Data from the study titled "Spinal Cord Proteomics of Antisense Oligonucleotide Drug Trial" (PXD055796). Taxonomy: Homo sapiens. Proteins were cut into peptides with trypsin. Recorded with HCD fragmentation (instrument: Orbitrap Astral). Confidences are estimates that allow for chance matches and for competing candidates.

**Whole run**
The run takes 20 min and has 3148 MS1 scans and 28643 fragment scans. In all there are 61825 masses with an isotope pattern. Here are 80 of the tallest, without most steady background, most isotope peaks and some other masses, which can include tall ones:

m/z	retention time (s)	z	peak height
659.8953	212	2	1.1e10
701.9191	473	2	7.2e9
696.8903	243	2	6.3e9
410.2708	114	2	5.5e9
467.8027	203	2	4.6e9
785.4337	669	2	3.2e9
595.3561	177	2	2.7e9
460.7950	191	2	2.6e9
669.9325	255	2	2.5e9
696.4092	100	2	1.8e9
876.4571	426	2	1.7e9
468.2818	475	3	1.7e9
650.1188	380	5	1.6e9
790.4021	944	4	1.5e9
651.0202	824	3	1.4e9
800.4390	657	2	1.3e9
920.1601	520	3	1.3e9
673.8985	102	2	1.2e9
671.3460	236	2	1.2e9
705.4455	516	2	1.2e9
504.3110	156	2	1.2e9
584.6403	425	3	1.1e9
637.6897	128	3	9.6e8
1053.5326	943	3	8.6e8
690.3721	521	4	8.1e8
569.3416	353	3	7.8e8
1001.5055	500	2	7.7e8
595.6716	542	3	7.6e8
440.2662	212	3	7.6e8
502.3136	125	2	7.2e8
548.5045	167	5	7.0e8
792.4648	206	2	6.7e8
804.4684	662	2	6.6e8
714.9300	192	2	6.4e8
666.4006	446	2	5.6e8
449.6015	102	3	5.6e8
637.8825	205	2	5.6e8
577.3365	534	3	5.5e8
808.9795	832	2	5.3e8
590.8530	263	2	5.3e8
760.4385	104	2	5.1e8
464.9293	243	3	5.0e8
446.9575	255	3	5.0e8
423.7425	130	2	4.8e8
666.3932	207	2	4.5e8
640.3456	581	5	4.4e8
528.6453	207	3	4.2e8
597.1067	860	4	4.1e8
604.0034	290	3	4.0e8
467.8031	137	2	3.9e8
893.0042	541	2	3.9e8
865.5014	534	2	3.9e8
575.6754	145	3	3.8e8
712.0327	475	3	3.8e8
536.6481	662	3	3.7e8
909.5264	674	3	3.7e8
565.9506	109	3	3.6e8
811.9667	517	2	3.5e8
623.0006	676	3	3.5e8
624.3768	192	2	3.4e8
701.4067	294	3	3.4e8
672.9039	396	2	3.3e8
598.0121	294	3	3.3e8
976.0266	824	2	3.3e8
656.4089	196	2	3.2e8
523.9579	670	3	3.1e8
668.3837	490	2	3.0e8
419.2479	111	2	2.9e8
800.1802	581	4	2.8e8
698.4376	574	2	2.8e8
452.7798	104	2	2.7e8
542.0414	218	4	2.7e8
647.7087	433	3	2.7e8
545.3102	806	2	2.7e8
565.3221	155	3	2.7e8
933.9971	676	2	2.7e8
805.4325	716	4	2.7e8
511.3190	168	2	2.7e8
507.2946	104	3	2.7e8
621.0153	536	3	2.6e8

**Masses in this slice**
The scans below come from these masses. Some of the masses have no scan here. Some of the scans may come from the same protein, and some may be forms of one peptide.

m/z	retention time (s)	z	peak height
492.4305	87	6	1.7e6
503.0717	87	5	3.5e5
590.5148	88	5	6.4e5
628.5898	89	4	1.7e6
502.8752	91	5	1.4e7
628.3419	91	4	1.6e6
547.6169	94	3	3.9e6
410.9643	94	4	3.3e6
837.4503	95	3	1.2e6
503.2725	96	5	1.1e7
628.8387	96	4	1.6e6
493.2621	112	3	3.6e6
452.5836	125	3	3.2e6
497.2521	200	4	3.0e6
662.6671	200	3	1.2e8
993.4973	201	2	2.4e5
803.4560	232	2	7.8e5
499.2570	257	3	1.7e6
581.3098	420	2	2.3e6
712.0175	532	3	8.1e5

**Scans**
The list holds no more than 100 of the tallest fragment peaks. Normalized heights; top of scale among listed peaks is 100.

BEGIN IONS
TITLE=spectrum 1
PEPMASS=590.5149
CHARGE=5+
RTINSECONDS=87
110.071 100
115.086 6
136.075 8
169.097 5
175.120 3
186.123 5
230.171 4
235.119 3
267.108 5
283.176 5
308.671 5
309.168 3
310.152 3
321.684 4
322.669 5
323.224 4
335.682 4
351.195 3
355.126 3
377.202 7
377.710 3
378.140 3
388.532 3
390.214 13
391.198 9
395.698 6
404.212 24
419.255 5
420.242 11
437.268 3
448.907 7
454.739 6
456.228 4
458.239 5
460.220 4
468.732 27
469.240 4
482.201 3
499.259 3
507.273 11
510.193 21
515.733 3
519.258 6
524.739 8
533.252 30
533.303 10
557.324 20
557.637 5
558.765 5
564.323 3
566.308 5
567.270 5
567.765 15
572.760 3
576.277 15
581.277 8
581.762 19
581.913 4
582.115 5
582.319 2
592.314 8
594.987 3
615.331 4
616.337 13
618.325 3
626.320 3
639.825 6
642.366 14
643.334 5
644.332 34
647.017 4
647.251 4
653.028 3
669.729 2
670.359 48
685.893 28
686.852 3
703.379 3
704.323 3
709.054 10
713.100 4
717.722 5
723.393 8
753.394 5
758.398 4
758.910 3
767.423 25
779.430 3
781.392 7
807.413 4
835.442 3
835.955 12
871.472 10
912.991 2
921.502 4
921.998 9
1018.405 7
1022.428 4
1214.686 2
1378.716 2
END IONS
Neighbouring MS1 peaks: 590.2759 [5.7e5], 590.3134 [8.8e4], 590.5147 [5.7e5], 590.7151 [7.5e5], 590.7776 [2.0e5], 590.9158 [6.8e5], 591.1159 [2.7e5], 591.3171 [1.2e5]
Fragment matches:
175.120: y1
456.228: y4
557.324: y7++
685.893: y10++
767.423: y11++
835.955: y12++
557.637: y12+++
871.472: y13++
921.998: y14++
420.242: b1
507.273: b2
644.332: b3
322.669: b3++
781.392: b4
391.198: b4++
758.910: y11-NH3++
912.991: y14-H2O++
626.320: b3-H2O
1378.716: b20-NH3++
616.337: a3
753.394: a4
310.152: TAH internal
110.071: immonium H
136.075: immonium Y
Putative peptide: (tmtpro)-DSHHPARTAHYGSLPQK(tmtpro)SHGR as its M+1 isotope
Confidence: 0.90

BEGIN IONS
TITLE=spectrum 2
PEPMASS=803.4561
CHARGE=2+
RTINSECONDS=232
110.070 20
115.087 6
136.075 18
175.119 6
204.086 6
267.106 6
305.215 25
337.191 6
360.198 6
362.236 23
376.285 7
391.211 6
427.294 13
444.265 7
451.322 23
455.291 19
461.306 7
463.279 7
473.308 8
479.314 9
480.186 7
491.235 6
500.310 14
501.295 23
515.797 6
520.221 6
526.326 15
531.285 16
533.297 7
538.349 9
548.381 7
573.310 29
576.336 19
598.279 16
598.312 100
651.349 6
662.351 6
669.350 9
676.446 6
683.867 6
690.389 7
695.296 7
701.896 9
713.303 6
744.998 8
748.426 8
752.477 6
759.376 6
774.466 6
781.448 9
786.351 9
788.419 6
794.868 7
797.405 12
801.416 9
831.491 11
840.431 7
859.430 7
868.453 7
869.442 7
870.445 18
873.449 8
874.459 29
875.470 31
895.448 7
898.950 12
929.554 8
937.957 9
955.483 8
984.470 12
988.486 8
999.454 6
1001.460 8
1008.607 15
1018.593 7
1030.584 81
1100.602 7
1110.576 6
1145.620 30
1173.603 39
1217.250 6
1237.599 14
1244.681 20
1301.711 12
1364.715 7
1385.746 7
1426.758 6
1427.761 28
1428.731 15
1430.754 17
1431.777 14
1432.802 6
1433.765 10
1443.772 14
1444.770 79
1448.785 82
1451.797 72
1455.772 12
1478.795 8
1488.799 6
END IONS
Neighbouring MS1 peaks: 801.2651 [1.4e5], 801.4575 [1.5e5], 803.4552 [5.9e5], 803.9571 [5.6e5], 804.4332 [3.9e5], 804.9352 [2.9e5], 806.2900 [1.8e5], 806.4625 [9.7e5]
Fragment matches:
451.322: y1
538.349: y2
752.477: y4
1008.607: y7
1145.620: y8
573.310: y8++
1244.681: y9
362.236: b1
461.306: b2
598.312: b3
669.350: b4
797.405: b5
955.483: b7
651.349: b4-H2O
305.215: whole tag
Putative peptide: (tmtpro)-GVDAQGTLSK(tmtpro) plus a sodium ion in place of a proton (+21.982 Da), site not determined
Confidence: 0.90

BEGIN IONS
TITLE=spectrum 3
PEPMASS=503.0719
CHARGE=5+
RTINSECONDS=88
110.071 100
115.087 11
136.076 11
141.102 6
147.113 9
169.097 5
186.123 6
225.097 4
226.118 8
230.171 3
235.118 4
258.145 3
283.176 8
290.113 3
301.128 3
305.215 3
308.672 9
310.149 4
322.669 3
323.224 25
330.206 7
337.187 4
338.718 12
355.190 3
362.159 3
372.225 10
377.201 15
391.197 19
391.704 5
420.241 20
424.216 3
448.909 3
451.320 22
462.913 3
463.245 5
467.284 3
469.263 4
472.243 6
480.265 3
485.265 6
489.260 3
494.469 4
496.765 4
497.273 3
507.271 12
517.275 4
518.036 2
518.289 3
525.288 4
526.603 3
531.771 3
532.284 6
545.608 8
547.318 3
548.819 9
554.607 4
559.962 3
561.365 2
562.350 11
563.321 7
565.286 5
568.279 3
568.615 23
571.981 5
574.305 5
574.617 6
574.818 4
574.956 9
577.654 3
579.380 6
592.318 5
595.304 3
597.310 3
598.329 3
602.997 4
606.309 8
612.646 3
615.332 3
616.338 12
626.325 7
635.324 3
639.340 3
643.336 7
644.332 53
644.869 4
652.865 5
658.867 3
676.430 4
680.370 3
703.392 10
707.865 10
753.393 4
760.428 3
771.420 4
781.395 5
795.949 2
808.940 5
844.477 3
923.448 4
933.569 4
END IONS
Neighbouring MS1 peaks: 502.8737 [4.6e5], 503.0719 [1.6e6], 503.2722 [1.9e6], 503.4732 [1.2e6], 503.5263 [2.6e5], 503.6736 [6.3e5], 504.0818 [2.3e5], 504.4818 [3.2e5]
Fragment matches:
451.320: y1
579.380: y2
676.430: y3
338.718: y3++
933.569: y6
467.284: y6++
548.819: y7++
652.865: y9++
703.392: y10++
469.263: y10+++
577.654: y13+++
420.241: b1
507.271: b2
644.332: b3
322.669: b3++
781.395: b4
391.197: b4++
612.646: b14+++
561.365: y2-H2O
562.350: y2-NH3
330.206: y3-NH3++
808.940: y12-NH3++
489.260: b2-H2O
626.325: b3-H2O
595.304: b8-H2O++
616.338: a3
753.393: a4
141.102: PA-CO internal
169.097: PA internal
225.097: SH internal
226.118: PQ internal
235.118: HP internal
258.145: GSL internal
301.128: HY internal
310.149: TAH internal
362.159: SHH internal
635.324: PAR(cit)TAH internal
110.071: immonium H
136.076: immonium Y
305.215: whole tag
Putative peptide: (tmtpro)-DSHHPAR(cit)TAHYGSLPQK(tmtpro)
Confidence: 0.45
Alternatives: (tmtpro)-DSHHPARTAHYGSLPQK(tmtpro) as its M+1 isotope (0.35)

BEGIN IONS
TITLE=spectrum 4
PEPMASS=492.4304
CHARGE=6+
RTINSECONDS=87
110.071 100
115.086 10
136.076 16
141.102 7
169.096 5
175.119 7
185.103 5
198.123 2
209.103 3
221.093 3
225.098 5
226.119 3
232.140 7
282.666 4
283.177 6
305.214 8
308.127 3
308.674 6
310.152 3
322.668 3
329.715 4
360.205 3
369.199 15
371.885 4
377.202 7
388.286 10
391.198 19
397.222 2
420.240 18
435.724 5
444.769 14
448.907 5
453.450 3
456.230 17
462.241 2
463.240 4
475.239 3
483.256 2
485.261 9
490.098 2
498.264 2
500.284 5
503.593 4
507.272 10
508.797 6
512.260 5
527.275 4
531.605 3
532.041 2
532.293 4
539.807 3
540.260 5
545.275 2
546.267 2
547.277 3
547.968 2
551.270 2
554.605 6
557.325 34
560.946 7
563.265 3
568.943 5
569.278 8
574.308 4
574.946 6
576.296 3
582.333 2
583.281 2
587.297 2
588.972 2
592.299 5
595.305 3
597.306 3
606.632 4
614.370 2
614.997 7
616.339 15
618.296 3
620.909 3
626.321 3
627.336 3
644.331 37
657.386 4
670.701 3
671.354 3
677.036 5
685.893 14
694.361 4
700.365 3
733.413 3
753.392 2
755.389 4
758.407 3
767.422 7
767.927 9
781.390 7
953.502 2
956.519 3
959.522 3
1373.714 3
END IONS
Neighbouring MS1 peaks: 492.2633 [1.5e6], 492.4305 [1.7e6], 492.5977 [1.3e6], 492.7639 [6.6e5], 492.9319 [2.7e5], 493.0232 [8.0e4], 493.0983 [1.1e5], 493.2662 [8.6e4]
Fragment matches:
175.119: y1
232.140: y2
369.199: y3
185.103: y3++
456.230: y4
444.769: y5++
508.797: y6++
557.325: y7++
371.885: y7+++
657.386: y9++
685.893: y10++
767.422: y11++
614.997: y14+++
420.240: b1
507.272: b2
644.331: b3
322.668: b3++
781.390: b4
391.198: b4++
475.239: b6++
500.284: y6-NH3++
626.321: b3-H2O
595.305: b8-NH3++
616.339: a3
753.392: a4
141.102: PA-CO internal
169.096: PA internal
198.123: PQ-CO internal
209.103: AH internal
221.093: YG internal
225.098: SH internal
226.119: PQ internal
310.152: TAH internal
110.071: immonium H
136.076: immonium Y
305.214: whole tag
767.927: y11++ isotope
Putative peptide: (tmtpro)-DSHHPARTAHYGSLPQK(tmtpro)SHGR as its M+2 isotope
Confidence: 0.90

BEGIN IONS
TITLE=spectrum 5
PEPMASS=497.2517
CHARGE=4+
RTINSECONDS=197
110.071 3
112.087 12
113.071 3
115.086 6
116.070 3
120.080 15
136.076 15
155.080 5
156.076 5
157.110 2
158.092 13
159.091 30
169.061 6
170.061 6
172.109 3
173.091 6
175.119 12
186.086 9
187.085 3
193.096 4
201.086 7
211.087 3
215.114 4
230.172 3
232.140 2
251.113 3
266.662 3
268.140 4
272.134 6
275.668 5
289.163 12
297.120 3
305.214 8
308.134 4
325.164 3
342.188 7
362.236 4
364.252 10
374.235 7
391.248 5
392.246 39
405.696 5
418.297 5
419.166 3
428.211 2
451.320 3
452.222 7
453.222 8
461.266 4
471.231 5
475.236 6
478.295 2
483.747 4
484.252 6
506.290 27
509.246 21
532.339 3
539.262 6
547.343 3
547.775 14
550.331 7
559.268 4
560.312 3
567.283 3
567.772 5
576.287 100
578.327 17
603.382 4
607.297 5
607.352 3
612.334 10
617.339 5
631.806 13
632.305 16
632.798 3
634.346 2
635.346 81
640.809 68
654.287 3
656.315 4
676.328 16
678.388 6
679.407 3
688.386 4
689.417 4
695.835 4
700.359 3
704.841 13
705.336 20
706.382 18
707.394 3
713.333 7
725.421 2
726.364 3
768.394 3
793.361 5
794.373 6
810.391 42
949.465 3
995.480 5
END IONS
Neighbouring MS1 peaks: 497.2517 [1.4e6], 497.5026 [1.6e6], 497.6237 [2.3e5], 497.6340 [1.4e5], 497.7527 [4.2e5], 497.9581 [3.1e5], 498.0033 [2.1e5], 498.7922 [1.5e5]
Fragment matches:
175.119: y1
232.140: y2
289.163: y3
452.222: y4
509.246: y5
656.315: y6
713.333: y7
810.391: y8
405.696: y8++
483.747: y9++
547.775: y10++
576.287: y11++
640.809: y12++
676.328: y13++
704.841: y14++
392.246: b1
578.327: b2
635.346: b3
706.382: b4
157.110: y1-H2O
158.092: y1-NH3
215.114: y2-NH3
272.134: y3-NH3
793.361: y8-NH3
949.465: y9-NH3
475.236: y9-NH3++
539.262: y10-NH3++
567.772: y11-NH3++
631.806: y12-H2O++
632.305: y12-NH3++
695.835: y14-H2O++
560.312: b2-H2O
617.339: b3-H2O
364.252: a1
550.331: a2
607.352: a3
678.388: a4
155.080: PG internal
173.091: AE-CO internal
186.086: GQ internal
201.086: AE internal
342.188: GQR internal
471.231: EGQR internal
112.087: immonium R-NH3
120.080: immonium F
136.076: immonium Y
159.091: immonium W
305.214: whole tag
Putative peptide: (tmtpro)-SWGAEGQRPGFGYGGR
Confidence: 0.99

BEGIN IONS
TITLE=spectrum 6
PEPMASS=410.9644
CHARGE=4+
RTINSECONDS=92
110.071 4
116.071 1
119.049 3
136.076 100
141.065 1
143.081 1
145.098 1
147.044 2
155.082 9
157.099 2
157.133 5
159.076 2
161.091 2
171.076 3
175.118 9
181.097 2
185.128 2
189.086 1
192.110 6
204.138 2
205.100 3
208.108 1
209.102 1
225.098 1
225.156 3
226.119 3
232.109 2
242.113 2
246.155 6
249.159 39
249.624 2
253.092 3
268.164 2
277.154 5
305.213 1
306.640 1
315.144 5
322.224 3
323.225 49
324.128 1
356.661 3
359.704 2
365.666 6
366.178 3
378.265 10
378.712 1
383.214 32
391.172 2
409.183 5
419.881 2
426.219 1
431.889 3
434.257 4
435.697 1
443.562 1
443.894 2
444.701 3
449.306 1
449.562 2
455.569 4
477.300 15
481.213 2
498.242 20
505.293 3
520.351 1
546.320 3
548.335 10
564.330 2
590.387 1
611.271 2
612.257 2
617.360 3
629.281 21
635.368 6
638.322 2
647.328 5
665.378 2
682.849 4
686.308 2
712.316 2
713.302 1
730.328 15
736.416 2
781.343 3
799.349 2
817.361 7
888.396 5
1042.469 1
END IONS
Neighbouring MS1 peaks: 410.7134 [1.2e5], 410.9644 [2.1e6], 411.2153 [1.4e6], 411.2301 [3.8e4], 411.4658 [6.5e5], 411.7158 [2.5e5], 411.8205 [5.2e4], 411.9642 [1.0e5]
Fragment matches:
175.118: y1
246.155: y2
383.214: y3
192.110: y3++
498.242: y4
249.624: y4++
629.281: y5
315.144: y5++
730.328: y6
365.666: y6++
817.361: y7
409.183: y7++
888.396: y8
444.701: y8++
481.213: y4-NH3
611.271: y5-H2O
612.257: y5-NH3
712.316: y6-H2O
713.302: y6-NH3
356.661: y6-H2O++
799.349: y7-H2O
435.697: y8-H2O++
1042.469: y10-H2O
141.065: AS-H2O internal
157.133: LA-CO internal
159.076: AS internal
161.091: ST-CO internal
171.076: ST-H2O internal
185.128: LA internal
189.086: ST internal
209.102: HA internal
225.098: DH-CO internal
253.092: DH internal
324.128: DHA internal
110.071: immonium H
136.076: immonium Y
305.213: whole tag
Putative peptide: (tmtpro)-YLATASTMDHAR
Confidence: 0.99

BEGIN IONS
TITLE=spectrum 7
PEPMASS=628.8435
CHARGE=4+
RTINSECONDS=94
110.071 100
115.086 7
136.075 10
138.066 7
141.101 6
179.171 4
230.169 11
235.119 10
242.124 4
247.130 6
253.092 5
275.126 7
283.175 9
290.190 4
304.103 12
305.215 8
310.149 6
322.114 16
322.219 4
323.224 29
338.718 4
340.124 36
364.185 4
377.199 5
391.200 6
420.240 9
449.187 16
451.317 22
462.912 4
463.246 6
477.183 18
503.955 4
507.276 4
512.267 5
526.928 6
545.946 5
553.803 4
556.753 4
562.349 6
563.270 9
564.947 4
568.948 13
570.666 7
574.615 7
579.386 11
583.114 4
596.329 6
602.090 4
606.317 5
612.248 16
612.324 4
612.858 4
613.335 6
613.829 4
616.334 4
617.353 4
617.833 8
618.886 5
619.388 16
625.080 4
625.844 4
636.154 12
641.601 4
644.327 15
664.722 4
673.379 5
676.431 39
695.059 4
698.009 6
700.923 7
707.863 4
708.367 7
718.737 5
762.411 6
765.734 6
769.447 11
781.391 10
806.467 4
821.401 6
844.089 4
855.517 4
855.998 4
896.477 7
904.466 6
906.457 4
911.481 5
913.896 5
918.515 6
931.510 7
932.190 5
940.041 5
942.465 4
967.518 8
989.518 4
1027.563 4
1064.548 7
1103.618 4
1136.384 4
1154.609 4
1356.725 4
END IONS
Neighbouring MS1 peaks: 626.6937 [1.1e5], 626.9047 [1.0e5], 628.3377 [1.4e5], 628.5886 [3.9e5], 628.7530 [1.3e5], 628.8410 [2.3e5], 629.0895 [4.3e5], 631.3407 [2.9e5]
Fragment matches:
451.317: y1
579.386: y2
290.190: y2++
676.431: y3
338.718: y3++
617.353: y8++
420.240: b1
507.276: b2
644.327: b3
781.391: b4
391.200: b4++
707.863: b10++
574.615: b13+++
612.324: b14+++
562.349: y2-NH3
616.334: a3
310.149: TAH internal
110.071: immonium H
136.075: immonium Y
305.215: whole tag
708.367: b10++ isotope
Putative peptide: (tmtpro)-DSHHPARTAHYGSLPQK(tmtpro) as its M+2 isotope
Confidence: 0.99

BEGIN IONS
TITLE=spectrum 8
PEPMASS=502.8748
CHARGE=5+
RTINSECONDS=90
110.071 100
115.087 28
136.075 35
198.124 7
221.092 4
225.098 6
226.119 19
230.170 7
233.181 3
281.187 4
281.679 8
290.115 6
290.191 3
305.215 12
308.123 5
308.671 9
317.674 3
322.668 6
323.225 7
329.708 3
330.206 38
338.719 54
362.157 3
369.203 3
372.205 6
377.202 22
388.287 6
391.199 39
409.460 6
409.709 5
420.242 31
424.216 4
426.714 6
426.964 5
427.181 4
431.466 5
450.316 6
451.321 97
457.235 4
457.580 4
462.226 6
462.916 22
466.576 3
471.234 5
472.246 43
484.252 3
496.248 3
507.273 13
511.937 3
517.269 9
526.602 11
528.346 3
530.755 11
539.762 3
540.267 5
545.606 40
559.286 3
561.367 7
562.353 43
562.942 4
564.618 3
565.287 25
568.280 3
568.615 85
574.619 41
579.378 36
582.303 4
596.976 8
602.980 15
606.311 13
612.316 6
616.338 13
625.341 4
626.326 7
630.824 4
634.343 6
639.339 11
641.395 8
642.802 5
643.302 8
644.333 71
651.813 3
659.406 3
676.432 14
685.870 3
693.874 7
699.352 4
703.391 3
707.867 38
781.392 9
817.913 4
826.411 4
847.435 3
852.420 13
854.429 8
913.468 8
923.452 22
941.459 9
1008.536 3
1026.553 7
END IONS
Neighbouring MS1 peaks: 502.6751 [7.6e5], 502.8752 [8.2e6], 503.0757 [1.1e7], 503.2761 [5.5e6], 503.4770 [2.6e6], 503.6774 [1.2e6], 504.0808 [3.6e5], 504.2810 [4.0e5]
Fragment matches:
451.321: y1
579.378: y2
290.191: y2++
676.432: y3
338.719: y3++
703.391: y10++
420.242: b1
507.273: b2
644.333: b3
322.668: b3++
781.392: b4
391.199: b4++
369.203: b7+++
639.339: b9++
707.867: b10++
472.246: b10+++
526.602: b11+++
817.913: b12++
545.606: b12+++
574.619: b13+++
612.316: b14+++
561.367: y2-H2O
562.353: y2-NH3
281.679: y2-NH3++
659.406: y3-NH3
330.206: y3-NH3++
626.326: b3-H2O
630.824: b9-NH3++
699.352: b10-NH3++
852.420: b13-H2O++
616.338: a3
198.124: PQ-CO internal
221.092: YG internal
225.098: SH internal
226.119: PQ internal
290.115: YGS-H2O internal
308.123: YGS internal
362.157: SHH internal
634.343: PARTAH internal
110.071: immonium H
136.075: immonium Y
305.215: whole tag
Putative peptide: (tmtpro)-DSHHPARTAHYGSLPQK(tmtpro)
Confidence: 0.99

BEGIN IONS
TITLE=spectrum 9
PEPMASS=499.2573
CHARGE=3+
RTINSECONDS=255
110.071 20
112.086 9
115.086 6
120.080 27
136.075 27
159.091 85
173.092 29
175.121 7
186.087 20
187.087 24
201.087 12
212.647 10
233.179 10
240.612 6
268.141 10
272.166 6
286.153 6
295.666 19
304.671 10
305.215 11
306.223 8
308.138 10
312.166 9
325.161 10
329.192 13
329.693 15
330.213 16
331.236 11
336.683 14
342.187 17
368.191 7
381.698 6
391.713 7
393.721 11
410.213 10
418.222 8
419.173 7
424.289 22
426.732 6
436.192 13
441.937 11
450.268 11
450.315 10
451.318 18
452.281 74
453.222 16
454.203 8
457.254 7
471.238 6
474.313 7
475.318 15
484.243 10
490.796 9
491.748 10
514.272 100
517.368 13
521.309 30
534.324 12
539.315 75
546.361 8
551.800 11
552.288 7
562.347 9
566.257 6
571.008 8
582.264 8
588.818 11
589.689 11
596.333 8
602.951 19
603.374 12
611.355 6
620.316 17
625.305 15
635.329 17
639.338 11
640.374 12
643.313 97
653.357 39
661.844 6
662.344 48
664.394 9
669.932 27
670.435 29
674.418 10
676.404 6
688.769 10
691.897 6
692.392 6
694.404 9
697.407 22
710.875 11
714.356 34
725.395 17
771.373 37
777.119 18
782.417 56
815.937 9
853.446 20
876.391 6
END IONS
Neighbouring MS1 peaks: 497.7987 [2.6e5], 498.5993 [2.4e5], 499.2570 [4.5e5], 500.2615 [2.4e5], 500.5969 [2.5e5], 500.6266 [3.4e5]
Fragment matches:
173.092: y2
329.192: y3
457.254: y4
514.272: y5
643.313: y6
714.356: y7
771.373: y8
452.281: b1
539.315: b2
725.395: b3
782.417: b4
853.446: b5
662.344: b9++
710.875: b10++
312.166: y3-NH3
625.305: y6-H2O
521.309: b2-H2O
424.289: a1
697.407: a3
186.087: GQ internal
201.087: AE internal
342.187: GQR internal
112.086: immonium R-NH3
120.080: immonium F
159.091: immonium W
305.215: whole tag
Putative peptide: (tmtpro)-FSWGAEGQRPG
Confidence: 0.99

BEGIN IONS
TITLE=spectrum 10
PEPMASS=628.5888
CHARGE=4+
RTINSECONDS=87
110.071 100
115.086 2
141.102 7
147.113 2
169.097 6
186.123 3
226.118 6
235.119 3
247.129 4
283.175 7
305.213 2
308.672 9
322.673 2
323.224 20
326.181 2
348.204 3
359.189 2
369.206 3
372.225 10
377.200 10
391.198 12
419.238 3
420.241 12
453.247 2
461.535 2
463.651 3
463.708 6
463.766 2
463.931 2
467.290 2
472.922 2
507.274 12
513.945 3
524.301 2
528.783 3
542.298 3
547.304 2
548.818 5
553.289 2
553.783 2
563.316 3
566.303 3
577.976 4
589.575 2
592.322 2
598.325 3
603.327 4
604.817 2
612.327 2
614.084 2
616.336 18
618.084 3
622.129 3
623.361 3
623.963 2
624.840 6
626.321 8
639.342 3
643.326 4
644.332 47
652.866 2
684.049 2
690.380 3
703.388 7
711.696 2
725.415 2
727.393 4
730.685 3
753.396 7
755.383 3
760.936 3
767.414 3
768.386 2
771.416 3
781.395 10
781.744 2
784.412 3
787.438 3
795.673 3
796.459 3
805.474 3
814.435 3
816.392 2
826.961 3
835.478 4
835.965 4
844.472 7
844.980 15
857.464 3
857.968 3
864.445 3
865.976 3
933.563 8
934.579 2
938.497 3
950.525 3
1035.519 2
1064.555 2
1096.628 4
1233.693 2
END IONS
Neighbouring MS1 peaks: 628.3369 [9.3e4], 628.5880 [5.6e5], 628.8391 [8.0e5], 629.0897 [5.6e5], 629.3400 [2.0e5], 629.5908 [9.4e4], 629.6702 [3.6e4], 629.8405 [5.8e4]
Compared with scan 8, the neutral mass is about 0.99 Da heavier. The peaks in common include that scan's b1, b2, b3, b3++, b4, b4++ and y10++.
Fragment matches:
933.563: y6
467.290: y6++
1096.628: y7
548.818: y7++
1233.693: y8
652.866: y9++
703.388: y10++
865.976: y13++
420.241: b1
507.274: b2
644.332: b3
322.673: b3++
781.395: b4
391.198: b4++
553.783: b7++
857.464: y13-NH3++
626.321: b3-H2O
616.336: a3
753.396: a4
141.102: PA-CO internal
169.097: PA internal
226.118: PQ internal
235.119: HP internal
326.181: PAR(cit) internal
110.071: immonium H
305.213: whole tag
857.968: y13-NH3++ isotope
Putative peptide: (tmtpro)-DSHHPAR(cit)TAHYGSLPQK(tmtpro)
Confidence: 0.85

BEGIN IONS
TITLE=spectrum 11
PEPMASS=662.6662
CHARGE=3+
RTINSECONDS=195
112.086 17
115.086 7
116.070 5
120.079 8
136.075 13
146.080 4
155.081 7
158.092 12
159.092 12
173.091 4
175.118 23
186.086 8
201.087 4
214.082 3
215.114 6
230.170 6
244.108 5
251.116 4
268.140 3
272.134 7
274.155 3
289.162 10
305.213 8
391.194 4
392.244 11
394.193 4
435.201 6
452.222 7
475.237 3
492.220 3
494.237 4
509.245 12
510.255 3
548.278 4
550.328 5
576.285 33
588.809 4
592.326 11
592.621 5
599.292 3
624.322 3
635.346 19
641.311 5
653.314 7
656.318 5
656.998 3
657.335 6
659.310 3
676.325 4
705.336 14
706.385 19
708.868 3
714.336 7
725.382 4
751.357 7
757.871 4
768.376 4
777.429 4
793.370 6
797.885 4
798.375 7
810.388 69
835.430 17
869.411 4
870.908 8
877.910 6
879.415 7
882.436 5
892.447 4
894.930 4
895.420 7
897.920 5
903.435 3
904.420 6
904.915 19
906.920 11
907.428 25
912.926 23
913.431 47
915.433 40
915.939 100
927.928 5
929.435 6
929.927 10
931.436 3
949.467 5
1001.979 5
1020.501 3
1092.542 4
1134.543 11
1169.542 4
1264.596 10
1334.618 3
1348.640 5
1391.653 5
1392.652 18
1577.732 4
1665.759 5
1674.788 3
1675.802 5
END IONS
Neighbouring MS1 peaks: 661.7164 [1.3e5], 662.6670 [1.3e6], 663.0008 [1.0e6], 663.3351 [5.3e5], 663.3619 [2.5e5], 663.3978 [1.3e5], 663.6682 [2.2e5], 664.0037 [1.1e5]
Same neutral mass as scan 5, in a different charge state and at about the same time. The peaks in common include scan 5's y1, y3, y4, y5, y6, y8, y11++ and y13++.
Fragment matches:
175.118: y1
289.162: y3
452.222: y4
509.245: y5
656.318: y6
810.388: y8
576.285: y11++
676.325: y13++
797.885: y15++
392.244: b1
635.346: b3
706.385: b4
835.430: b5
892.447: b6
1020.501: b7
588.809: b8++
158.092: y1-NH3
215.114: y2-NH3
272.134: y3-NH3
435.201: y4-NH3
492.220: y5-NH3
793.370: y8-NH3
949.467: y9-NH3
475.237: y9-NH3++
1134.543: y11-NH3
1334.618: y13-NH3
1391.653: y14-NH3
1577.732: y15-NH3
657.335: b10-NH3++
869.411: b14-NH3++
897.920: b15-NH3++
550.328: a2
656.998: precursor-NH3+++
112.086: immonium R-NH3
120.079: immonium F
136.075: immonium Y
159.092: immonium W
305.213: whole tag
Putative peptide: (tmtpro)-SWGAEGQRPGFGYGGR
Confidence: 0.99

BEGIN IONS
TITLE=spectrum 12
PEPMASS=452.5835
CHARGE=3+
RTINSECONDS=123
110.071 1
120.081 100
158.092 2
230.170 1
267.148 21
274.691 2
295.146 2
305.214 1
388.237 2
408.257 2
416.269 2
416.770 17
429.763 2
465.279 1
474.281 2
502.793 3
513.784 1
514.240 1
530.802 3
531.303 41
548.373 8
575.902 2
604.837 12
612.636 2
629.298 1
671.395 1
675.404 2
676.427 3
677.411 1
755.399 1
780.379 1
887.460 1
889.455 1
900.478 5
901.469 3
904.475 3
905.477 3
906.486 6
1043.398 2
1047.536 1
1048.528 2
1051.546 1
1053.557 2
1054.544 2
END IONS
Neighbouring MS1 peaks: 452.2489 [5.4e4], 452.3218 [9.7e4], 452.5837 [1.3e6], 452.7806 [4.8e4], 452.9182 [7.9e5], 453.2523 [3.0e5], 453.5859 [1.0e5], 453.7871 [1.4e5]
Fragment matches:
548.373: y2
274.691: y2++
676.427: y4
416.770: y5++
474.281: y6++
502.793: y7++
531.303: y8++
604.837: y9++
295.146: b2
408.257: y5-NH3++
465.279: y6-H2O++
267.148: a2
120.081: immonium F
305.214: whole tag
Putative peptide: FFGGDRGAPK(tmtpro)
Confidence: 0.99

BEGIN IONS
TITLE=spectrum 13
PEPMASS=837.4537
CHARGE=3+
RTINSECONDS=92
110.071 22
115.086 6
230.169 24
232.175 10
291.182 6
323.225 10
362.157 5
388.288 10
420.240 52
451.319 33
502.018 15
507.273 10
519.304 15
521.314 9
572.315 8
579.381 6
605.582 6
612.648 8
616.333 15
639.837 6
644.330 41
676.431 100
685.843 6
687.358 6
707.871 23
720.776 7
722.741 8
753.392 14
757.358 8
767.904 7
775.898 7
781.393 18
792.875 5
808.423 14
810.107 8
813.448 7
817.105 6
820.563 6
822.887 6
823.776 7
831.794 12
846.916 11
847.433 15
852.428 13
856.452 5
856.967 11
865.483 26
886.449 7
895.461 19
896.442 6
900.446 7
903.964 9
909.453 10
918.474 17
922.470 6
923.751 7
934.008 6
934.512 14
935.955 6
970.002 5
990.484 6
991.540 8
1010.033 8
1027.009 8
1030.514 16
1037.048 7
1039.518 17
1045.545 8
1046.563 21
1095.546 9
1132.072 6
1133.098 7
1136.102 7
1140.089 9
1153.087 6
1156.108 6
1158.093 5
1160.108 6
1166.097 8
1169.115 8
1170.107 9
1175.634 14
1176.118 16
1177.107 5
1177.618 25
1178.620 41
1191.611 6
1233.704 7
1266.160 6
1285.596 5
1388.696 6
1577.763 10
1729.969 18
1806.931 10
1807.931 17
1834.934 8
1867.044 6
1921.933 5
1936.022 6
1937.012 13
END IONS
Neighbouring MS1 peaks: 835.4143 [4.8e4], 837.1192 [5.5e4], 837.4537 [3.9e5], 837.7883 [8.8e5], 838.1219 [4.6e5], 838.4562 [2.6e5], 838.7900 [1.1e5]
Same neutral mass as scan 8, at another charge and at about the same time. Shared peaks include that scan's b1, b2, b3, b4, b10++, y1, y2 and y3.
Fragment matches:
451.319: y1
579.381: y2
676.431: y3
1233.704: y8
1729.969: y13
865.483: y13++
1867.044: y14
934.008: y14++
420.240: b1
507.273: b2
644.330: b3
781.393: b4
707.871: b10++
1577.763: b11
1834.934: b14
1030.514: b16++
856.967: y13-NH3++
1037.048: y16-H2O++
852.428: b13-H2O++
909.453: b14-NH3++
616.333: a3
753.392: a4
1806.931: a14
831.794: precursor-NH3+++
362.157: SHH internal
110.071: immonium H
1807.931: a14 isotope
Putative peptide: (tmtpro)-DSHHPARTAHYGSLPQK(tmtpro)
Confidence: 0.99

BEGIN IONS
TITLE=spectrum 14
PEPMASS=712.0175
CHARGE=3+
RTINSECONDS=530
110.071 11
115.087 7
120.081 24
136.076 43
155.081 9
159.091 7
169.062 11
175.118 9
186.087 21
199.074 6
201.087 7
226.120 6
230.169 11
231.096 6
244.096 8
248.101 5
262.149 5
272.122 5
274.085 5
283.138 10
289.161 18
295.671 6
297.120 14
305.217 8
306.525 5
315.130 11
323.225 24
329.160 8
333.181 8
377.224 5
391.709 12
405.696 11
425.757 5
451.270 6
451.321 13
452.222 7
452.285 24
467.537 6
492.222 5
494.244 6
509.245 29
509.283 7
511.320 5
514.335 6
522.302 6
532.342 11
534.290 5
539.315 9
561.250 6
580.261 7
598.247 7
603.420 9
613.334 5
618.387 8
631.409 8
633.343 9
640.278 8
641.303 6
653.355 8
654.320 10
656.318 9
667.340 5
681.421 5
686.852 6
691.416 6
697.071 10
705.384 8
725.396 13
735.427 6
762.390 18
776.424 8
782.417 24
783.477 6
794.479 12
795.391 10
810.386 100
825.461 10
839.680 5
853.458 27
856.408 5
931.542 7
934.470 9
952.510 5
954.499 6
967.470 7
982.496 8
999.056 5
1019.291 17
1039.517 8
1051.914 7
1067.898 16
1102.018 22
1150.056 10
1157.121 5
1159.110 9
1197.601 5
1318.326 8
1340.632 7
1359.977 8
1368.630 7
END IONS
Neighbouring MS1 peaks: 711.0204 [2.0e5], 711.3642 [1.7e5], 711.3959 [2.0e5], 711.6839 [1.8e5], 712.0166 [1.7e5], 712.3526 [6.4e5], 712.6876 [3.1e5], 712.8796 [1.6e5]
Compared with scan 5, the neutral mass is about 148.05 Da heavier. The peaks in common include scan 5's y1, y3, y4, y5, y6, y8 and y8++.
Fragment matches:
175.118: y1
289.161: y3
452.222: y4
509.245: y5
656.318: y6
810.386: y8
405.696: y8++
967.470: y9
641.303: y12++
452.285: b1
539.315: b2
725.396: b3
782.417: b4
853.458: b5
982.496: b6
1039.517: b7
492.222: y5-NH3
654.320: b9-NH3++
511.320: a2
825.461: a5
954.499: a6
297.120: EGQ-H2O internal
315.130: EGQ internal
120.081: immonium F
136.076: immonium Y
159.091: immonium W
Putative peptide: (tmtpro)-FSWGAEGQR(cit)PGFGYGGR
Confidence: 0.85

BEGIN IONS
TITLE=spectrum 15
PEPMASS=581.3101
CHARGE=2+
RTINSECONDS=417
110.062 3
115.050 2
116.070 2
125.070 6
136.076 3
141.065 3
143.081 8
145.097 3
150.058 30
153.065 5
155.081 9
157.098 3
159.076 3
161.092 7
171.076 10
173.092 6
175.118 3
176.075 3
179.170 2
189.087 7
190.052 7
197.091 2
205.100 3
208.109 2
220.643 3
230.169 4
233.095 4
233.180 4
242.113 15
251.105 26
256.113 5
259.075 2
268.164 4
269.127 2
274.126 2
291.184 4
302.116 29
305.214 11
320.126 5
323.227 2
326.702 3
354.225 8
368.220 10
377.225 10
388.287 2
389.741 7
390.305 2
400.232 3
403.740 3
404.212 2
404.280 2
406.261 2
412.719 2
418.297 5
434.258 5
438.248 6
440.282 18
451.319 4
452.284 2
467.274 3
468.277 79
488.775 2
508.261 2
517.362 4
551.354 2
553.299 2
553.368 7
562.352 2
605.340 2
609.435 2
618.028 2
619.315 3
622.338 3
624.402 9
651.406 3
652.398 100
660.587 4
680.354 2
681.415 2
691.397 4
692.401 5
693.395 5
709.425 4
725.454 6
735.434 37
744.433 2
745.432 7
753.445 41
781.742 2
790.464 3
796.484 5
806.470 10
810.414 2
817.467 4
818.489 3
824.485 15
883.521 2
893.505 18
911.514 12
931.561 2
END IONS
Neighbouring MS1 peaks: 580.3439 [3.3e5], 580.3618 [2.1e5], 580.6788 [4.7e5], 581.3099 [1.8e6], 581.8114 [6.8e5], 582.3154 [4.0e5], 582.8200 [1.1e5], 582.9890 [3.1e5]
Fragment matches:
150.058: y1
251.105: y2
468.277: b1
652.398: b3
753.445: b4
824.485: b5
911.514: b6
233.095: y2-H2O
320.126: y3-H2O
735.434: b4-H2O
806.470: b5-H2O
893.505: b6-H2O
440.282: a1
553.368: a2
624.402: a3
725.454: a4
796.484: a5
883.521: a6
141.065: AS-H2O internal
145.097: AT-CO internal
155.081: AT-H2O internal
159.076: AS internal
161.092: ST-CO internal
171.076: ST-H2O internal
173.092: AT internal
189.087: ST internal
136.076: immonium Y
305.214: whole tag
Putative peptide: (tmtpro)-YLATASTM
Confidence: 0.99

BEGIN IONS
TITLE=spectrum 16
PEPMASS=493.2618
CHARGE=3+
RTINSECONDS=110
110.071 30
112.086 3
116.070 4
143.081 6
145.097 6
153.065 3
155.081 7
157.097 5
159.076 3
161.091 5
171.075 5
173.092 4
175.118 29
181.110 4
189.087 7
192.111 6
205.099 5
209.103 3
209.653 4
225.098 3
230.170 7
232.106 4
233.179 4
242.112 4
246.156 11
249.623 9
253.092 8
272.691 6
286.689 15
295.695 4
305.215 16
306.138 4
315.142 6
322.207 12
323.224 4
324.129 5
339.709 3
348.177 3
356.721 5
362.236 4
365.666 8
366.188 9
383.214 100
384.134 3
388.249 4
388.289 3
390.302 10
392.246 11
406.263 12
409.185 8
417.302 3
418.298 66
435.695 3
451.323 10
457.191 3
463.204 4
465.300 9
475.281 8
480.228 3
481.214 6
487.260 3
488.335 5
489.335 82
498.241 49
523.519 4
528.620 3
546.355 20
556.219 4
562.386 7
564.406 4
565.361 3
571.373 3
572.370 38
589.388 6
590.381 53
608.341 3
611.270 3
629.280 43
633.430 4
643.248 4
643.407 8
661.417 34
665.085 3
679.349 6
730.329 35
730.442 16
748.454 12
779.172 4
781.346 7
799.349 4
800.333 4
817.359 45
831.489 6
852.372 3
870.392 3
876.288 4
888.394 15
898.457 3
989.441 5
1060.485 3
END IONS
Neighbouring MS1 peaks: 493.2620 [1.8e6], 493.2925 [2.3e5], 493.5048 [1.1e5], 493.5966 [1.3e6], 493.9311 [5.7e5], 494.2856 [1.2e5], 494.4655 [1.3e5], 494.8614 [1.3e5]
Relative to scan 6, the neutral mass is about 163.06 Da lighter. Shared peaks include scan 6's y4++, y5, y5++, y6, y6++, y7, y7++ and y8.
Fragment matches:
175.118: y1
246.156: y2
383.214: y3
192.111: y3++
498.241: y4
249.623: y4++
629.280: y5
315.142: y5++
730.329: y6
365.666: y6++
817.359: y7
409.185: y7++
888.394: y8
989.441: y9
1060.485: y10
418.298: b1
489.335: b2
590.381: b3
661.417: b4
748.454: b5
366.188: y3-NH3
480.228: y4-H2O
481.214: y4-NH3
611.270: y5-H2O
306.138: y5-H2O++
799.349: y7-H2O
800.333: y7-NH3
870.392: y8-H2O
435.695: y8-H2O++
572.370: b3-H2O
643.407: b4-H2O
730.442: b5-H2O
831.489: b6-H2O
390.302: a1
562.386: a3
487.260: precursor-H2O+++
145.097: AT-CO internal
155.081: AT-H2O internal
159.076: AS internal
161.091: ST-CO internal
171.075: ST-H2O internal
173.092: AT internal
181.110: HA-CO internal
189.087: ST internal
209.103: HA internal
225.098: DH-CO internal
253.092: DH internal
324.129: DHA internal
384.134: MDH internal
110.071: immonium H
112.086: immonium R-NH3
305.215: whole tag
Putative peptide: (tmtpro)-LATASTMDHAR
Confidence: 0.99

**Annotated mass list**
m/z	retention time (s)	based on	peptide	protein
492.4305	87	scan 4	(tmtpro)-DSHHPARTAHYGSLPQK(tmtpro)SHGR as its M+2 isotope	MBP
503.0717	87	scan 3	(tmtpro)-DSHHPAR(cit)TAHYGSLPQK(tmtpro) (uncertain)	MBP
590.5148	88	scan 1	(tmtpro)-DSHHPARTAHYGSLPQK(tmtpro)SHGR as its M+1 isotope	MBP
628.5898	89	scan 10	(tmtpro)-DSHHPAR(cit)TAHYGSLPQK(tmtpro)	MBP
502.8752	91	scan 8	(tmtpro)-DSHHPARTAHYGSLPQK(tmtpro)	MBP
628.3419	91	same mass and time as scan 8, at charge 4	(tmtpro)-DSHHPARTAHYGSLPQK(tmtpro)	MBP
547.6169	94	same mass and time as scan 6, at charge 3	(tmtpro)-YLATASTMDHAR	MBP
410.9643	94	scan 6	(tmtpro)-YLATASTMDHAR	MBP
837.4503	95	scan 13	(tmtpro)-DSHHPARTAHYGSLPQK(tmtpro)	MBP
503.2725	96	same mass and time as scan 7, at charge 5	(tmtpro)-DSHHPARTAHYGSLPQK(tmtpro) as its M+2 isotope	MBP
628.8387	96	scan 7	(tmtpro)-DSHHPARTAHYGSLPQK(tmtpro) as its M+2 isotope	MBP
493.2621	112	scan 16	(tmtpro)-LATASTMDHAR	MBP
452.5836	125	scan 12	FFGGDRGAPK(tmtpro)	MBP
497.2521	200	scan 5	(tmtpro)-SWGAEGQRPGFGYGGR	MBP
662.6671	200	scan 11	(tmtpro)-SWGAEGQRPGFGYGGR	MBP
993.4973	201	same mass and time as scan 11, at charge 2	(tmtpro)-SWGAEGQRPGFGYGGR	MBP
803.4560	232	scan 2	(tmtpro)-GVDAQGTLSK(tmtpro), carrying a sodium ion in place of a proton (+21.982 Da) at an undetermined site	MBP
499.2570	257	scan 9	(tmtpro)-FSWGAEGQRPG	MBP
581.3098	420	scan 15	(tmtpro)-YLATASTM	MBP
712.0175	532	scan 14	(tmtpro)-FSWGAEGQR(cit)PGFGYGGR	MBP

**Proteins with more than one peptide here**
- Scans 1, 2, 3, 4, 5, 6, 7, 8, 9, 10, 11, 12, 13, 14, 15 and 16: 10 peptides of Myelin basic protein (MBP, P02686). These scans cover residues 148-159, 178-187, 193-213, 248-264 and 277-286 of its 304 residues.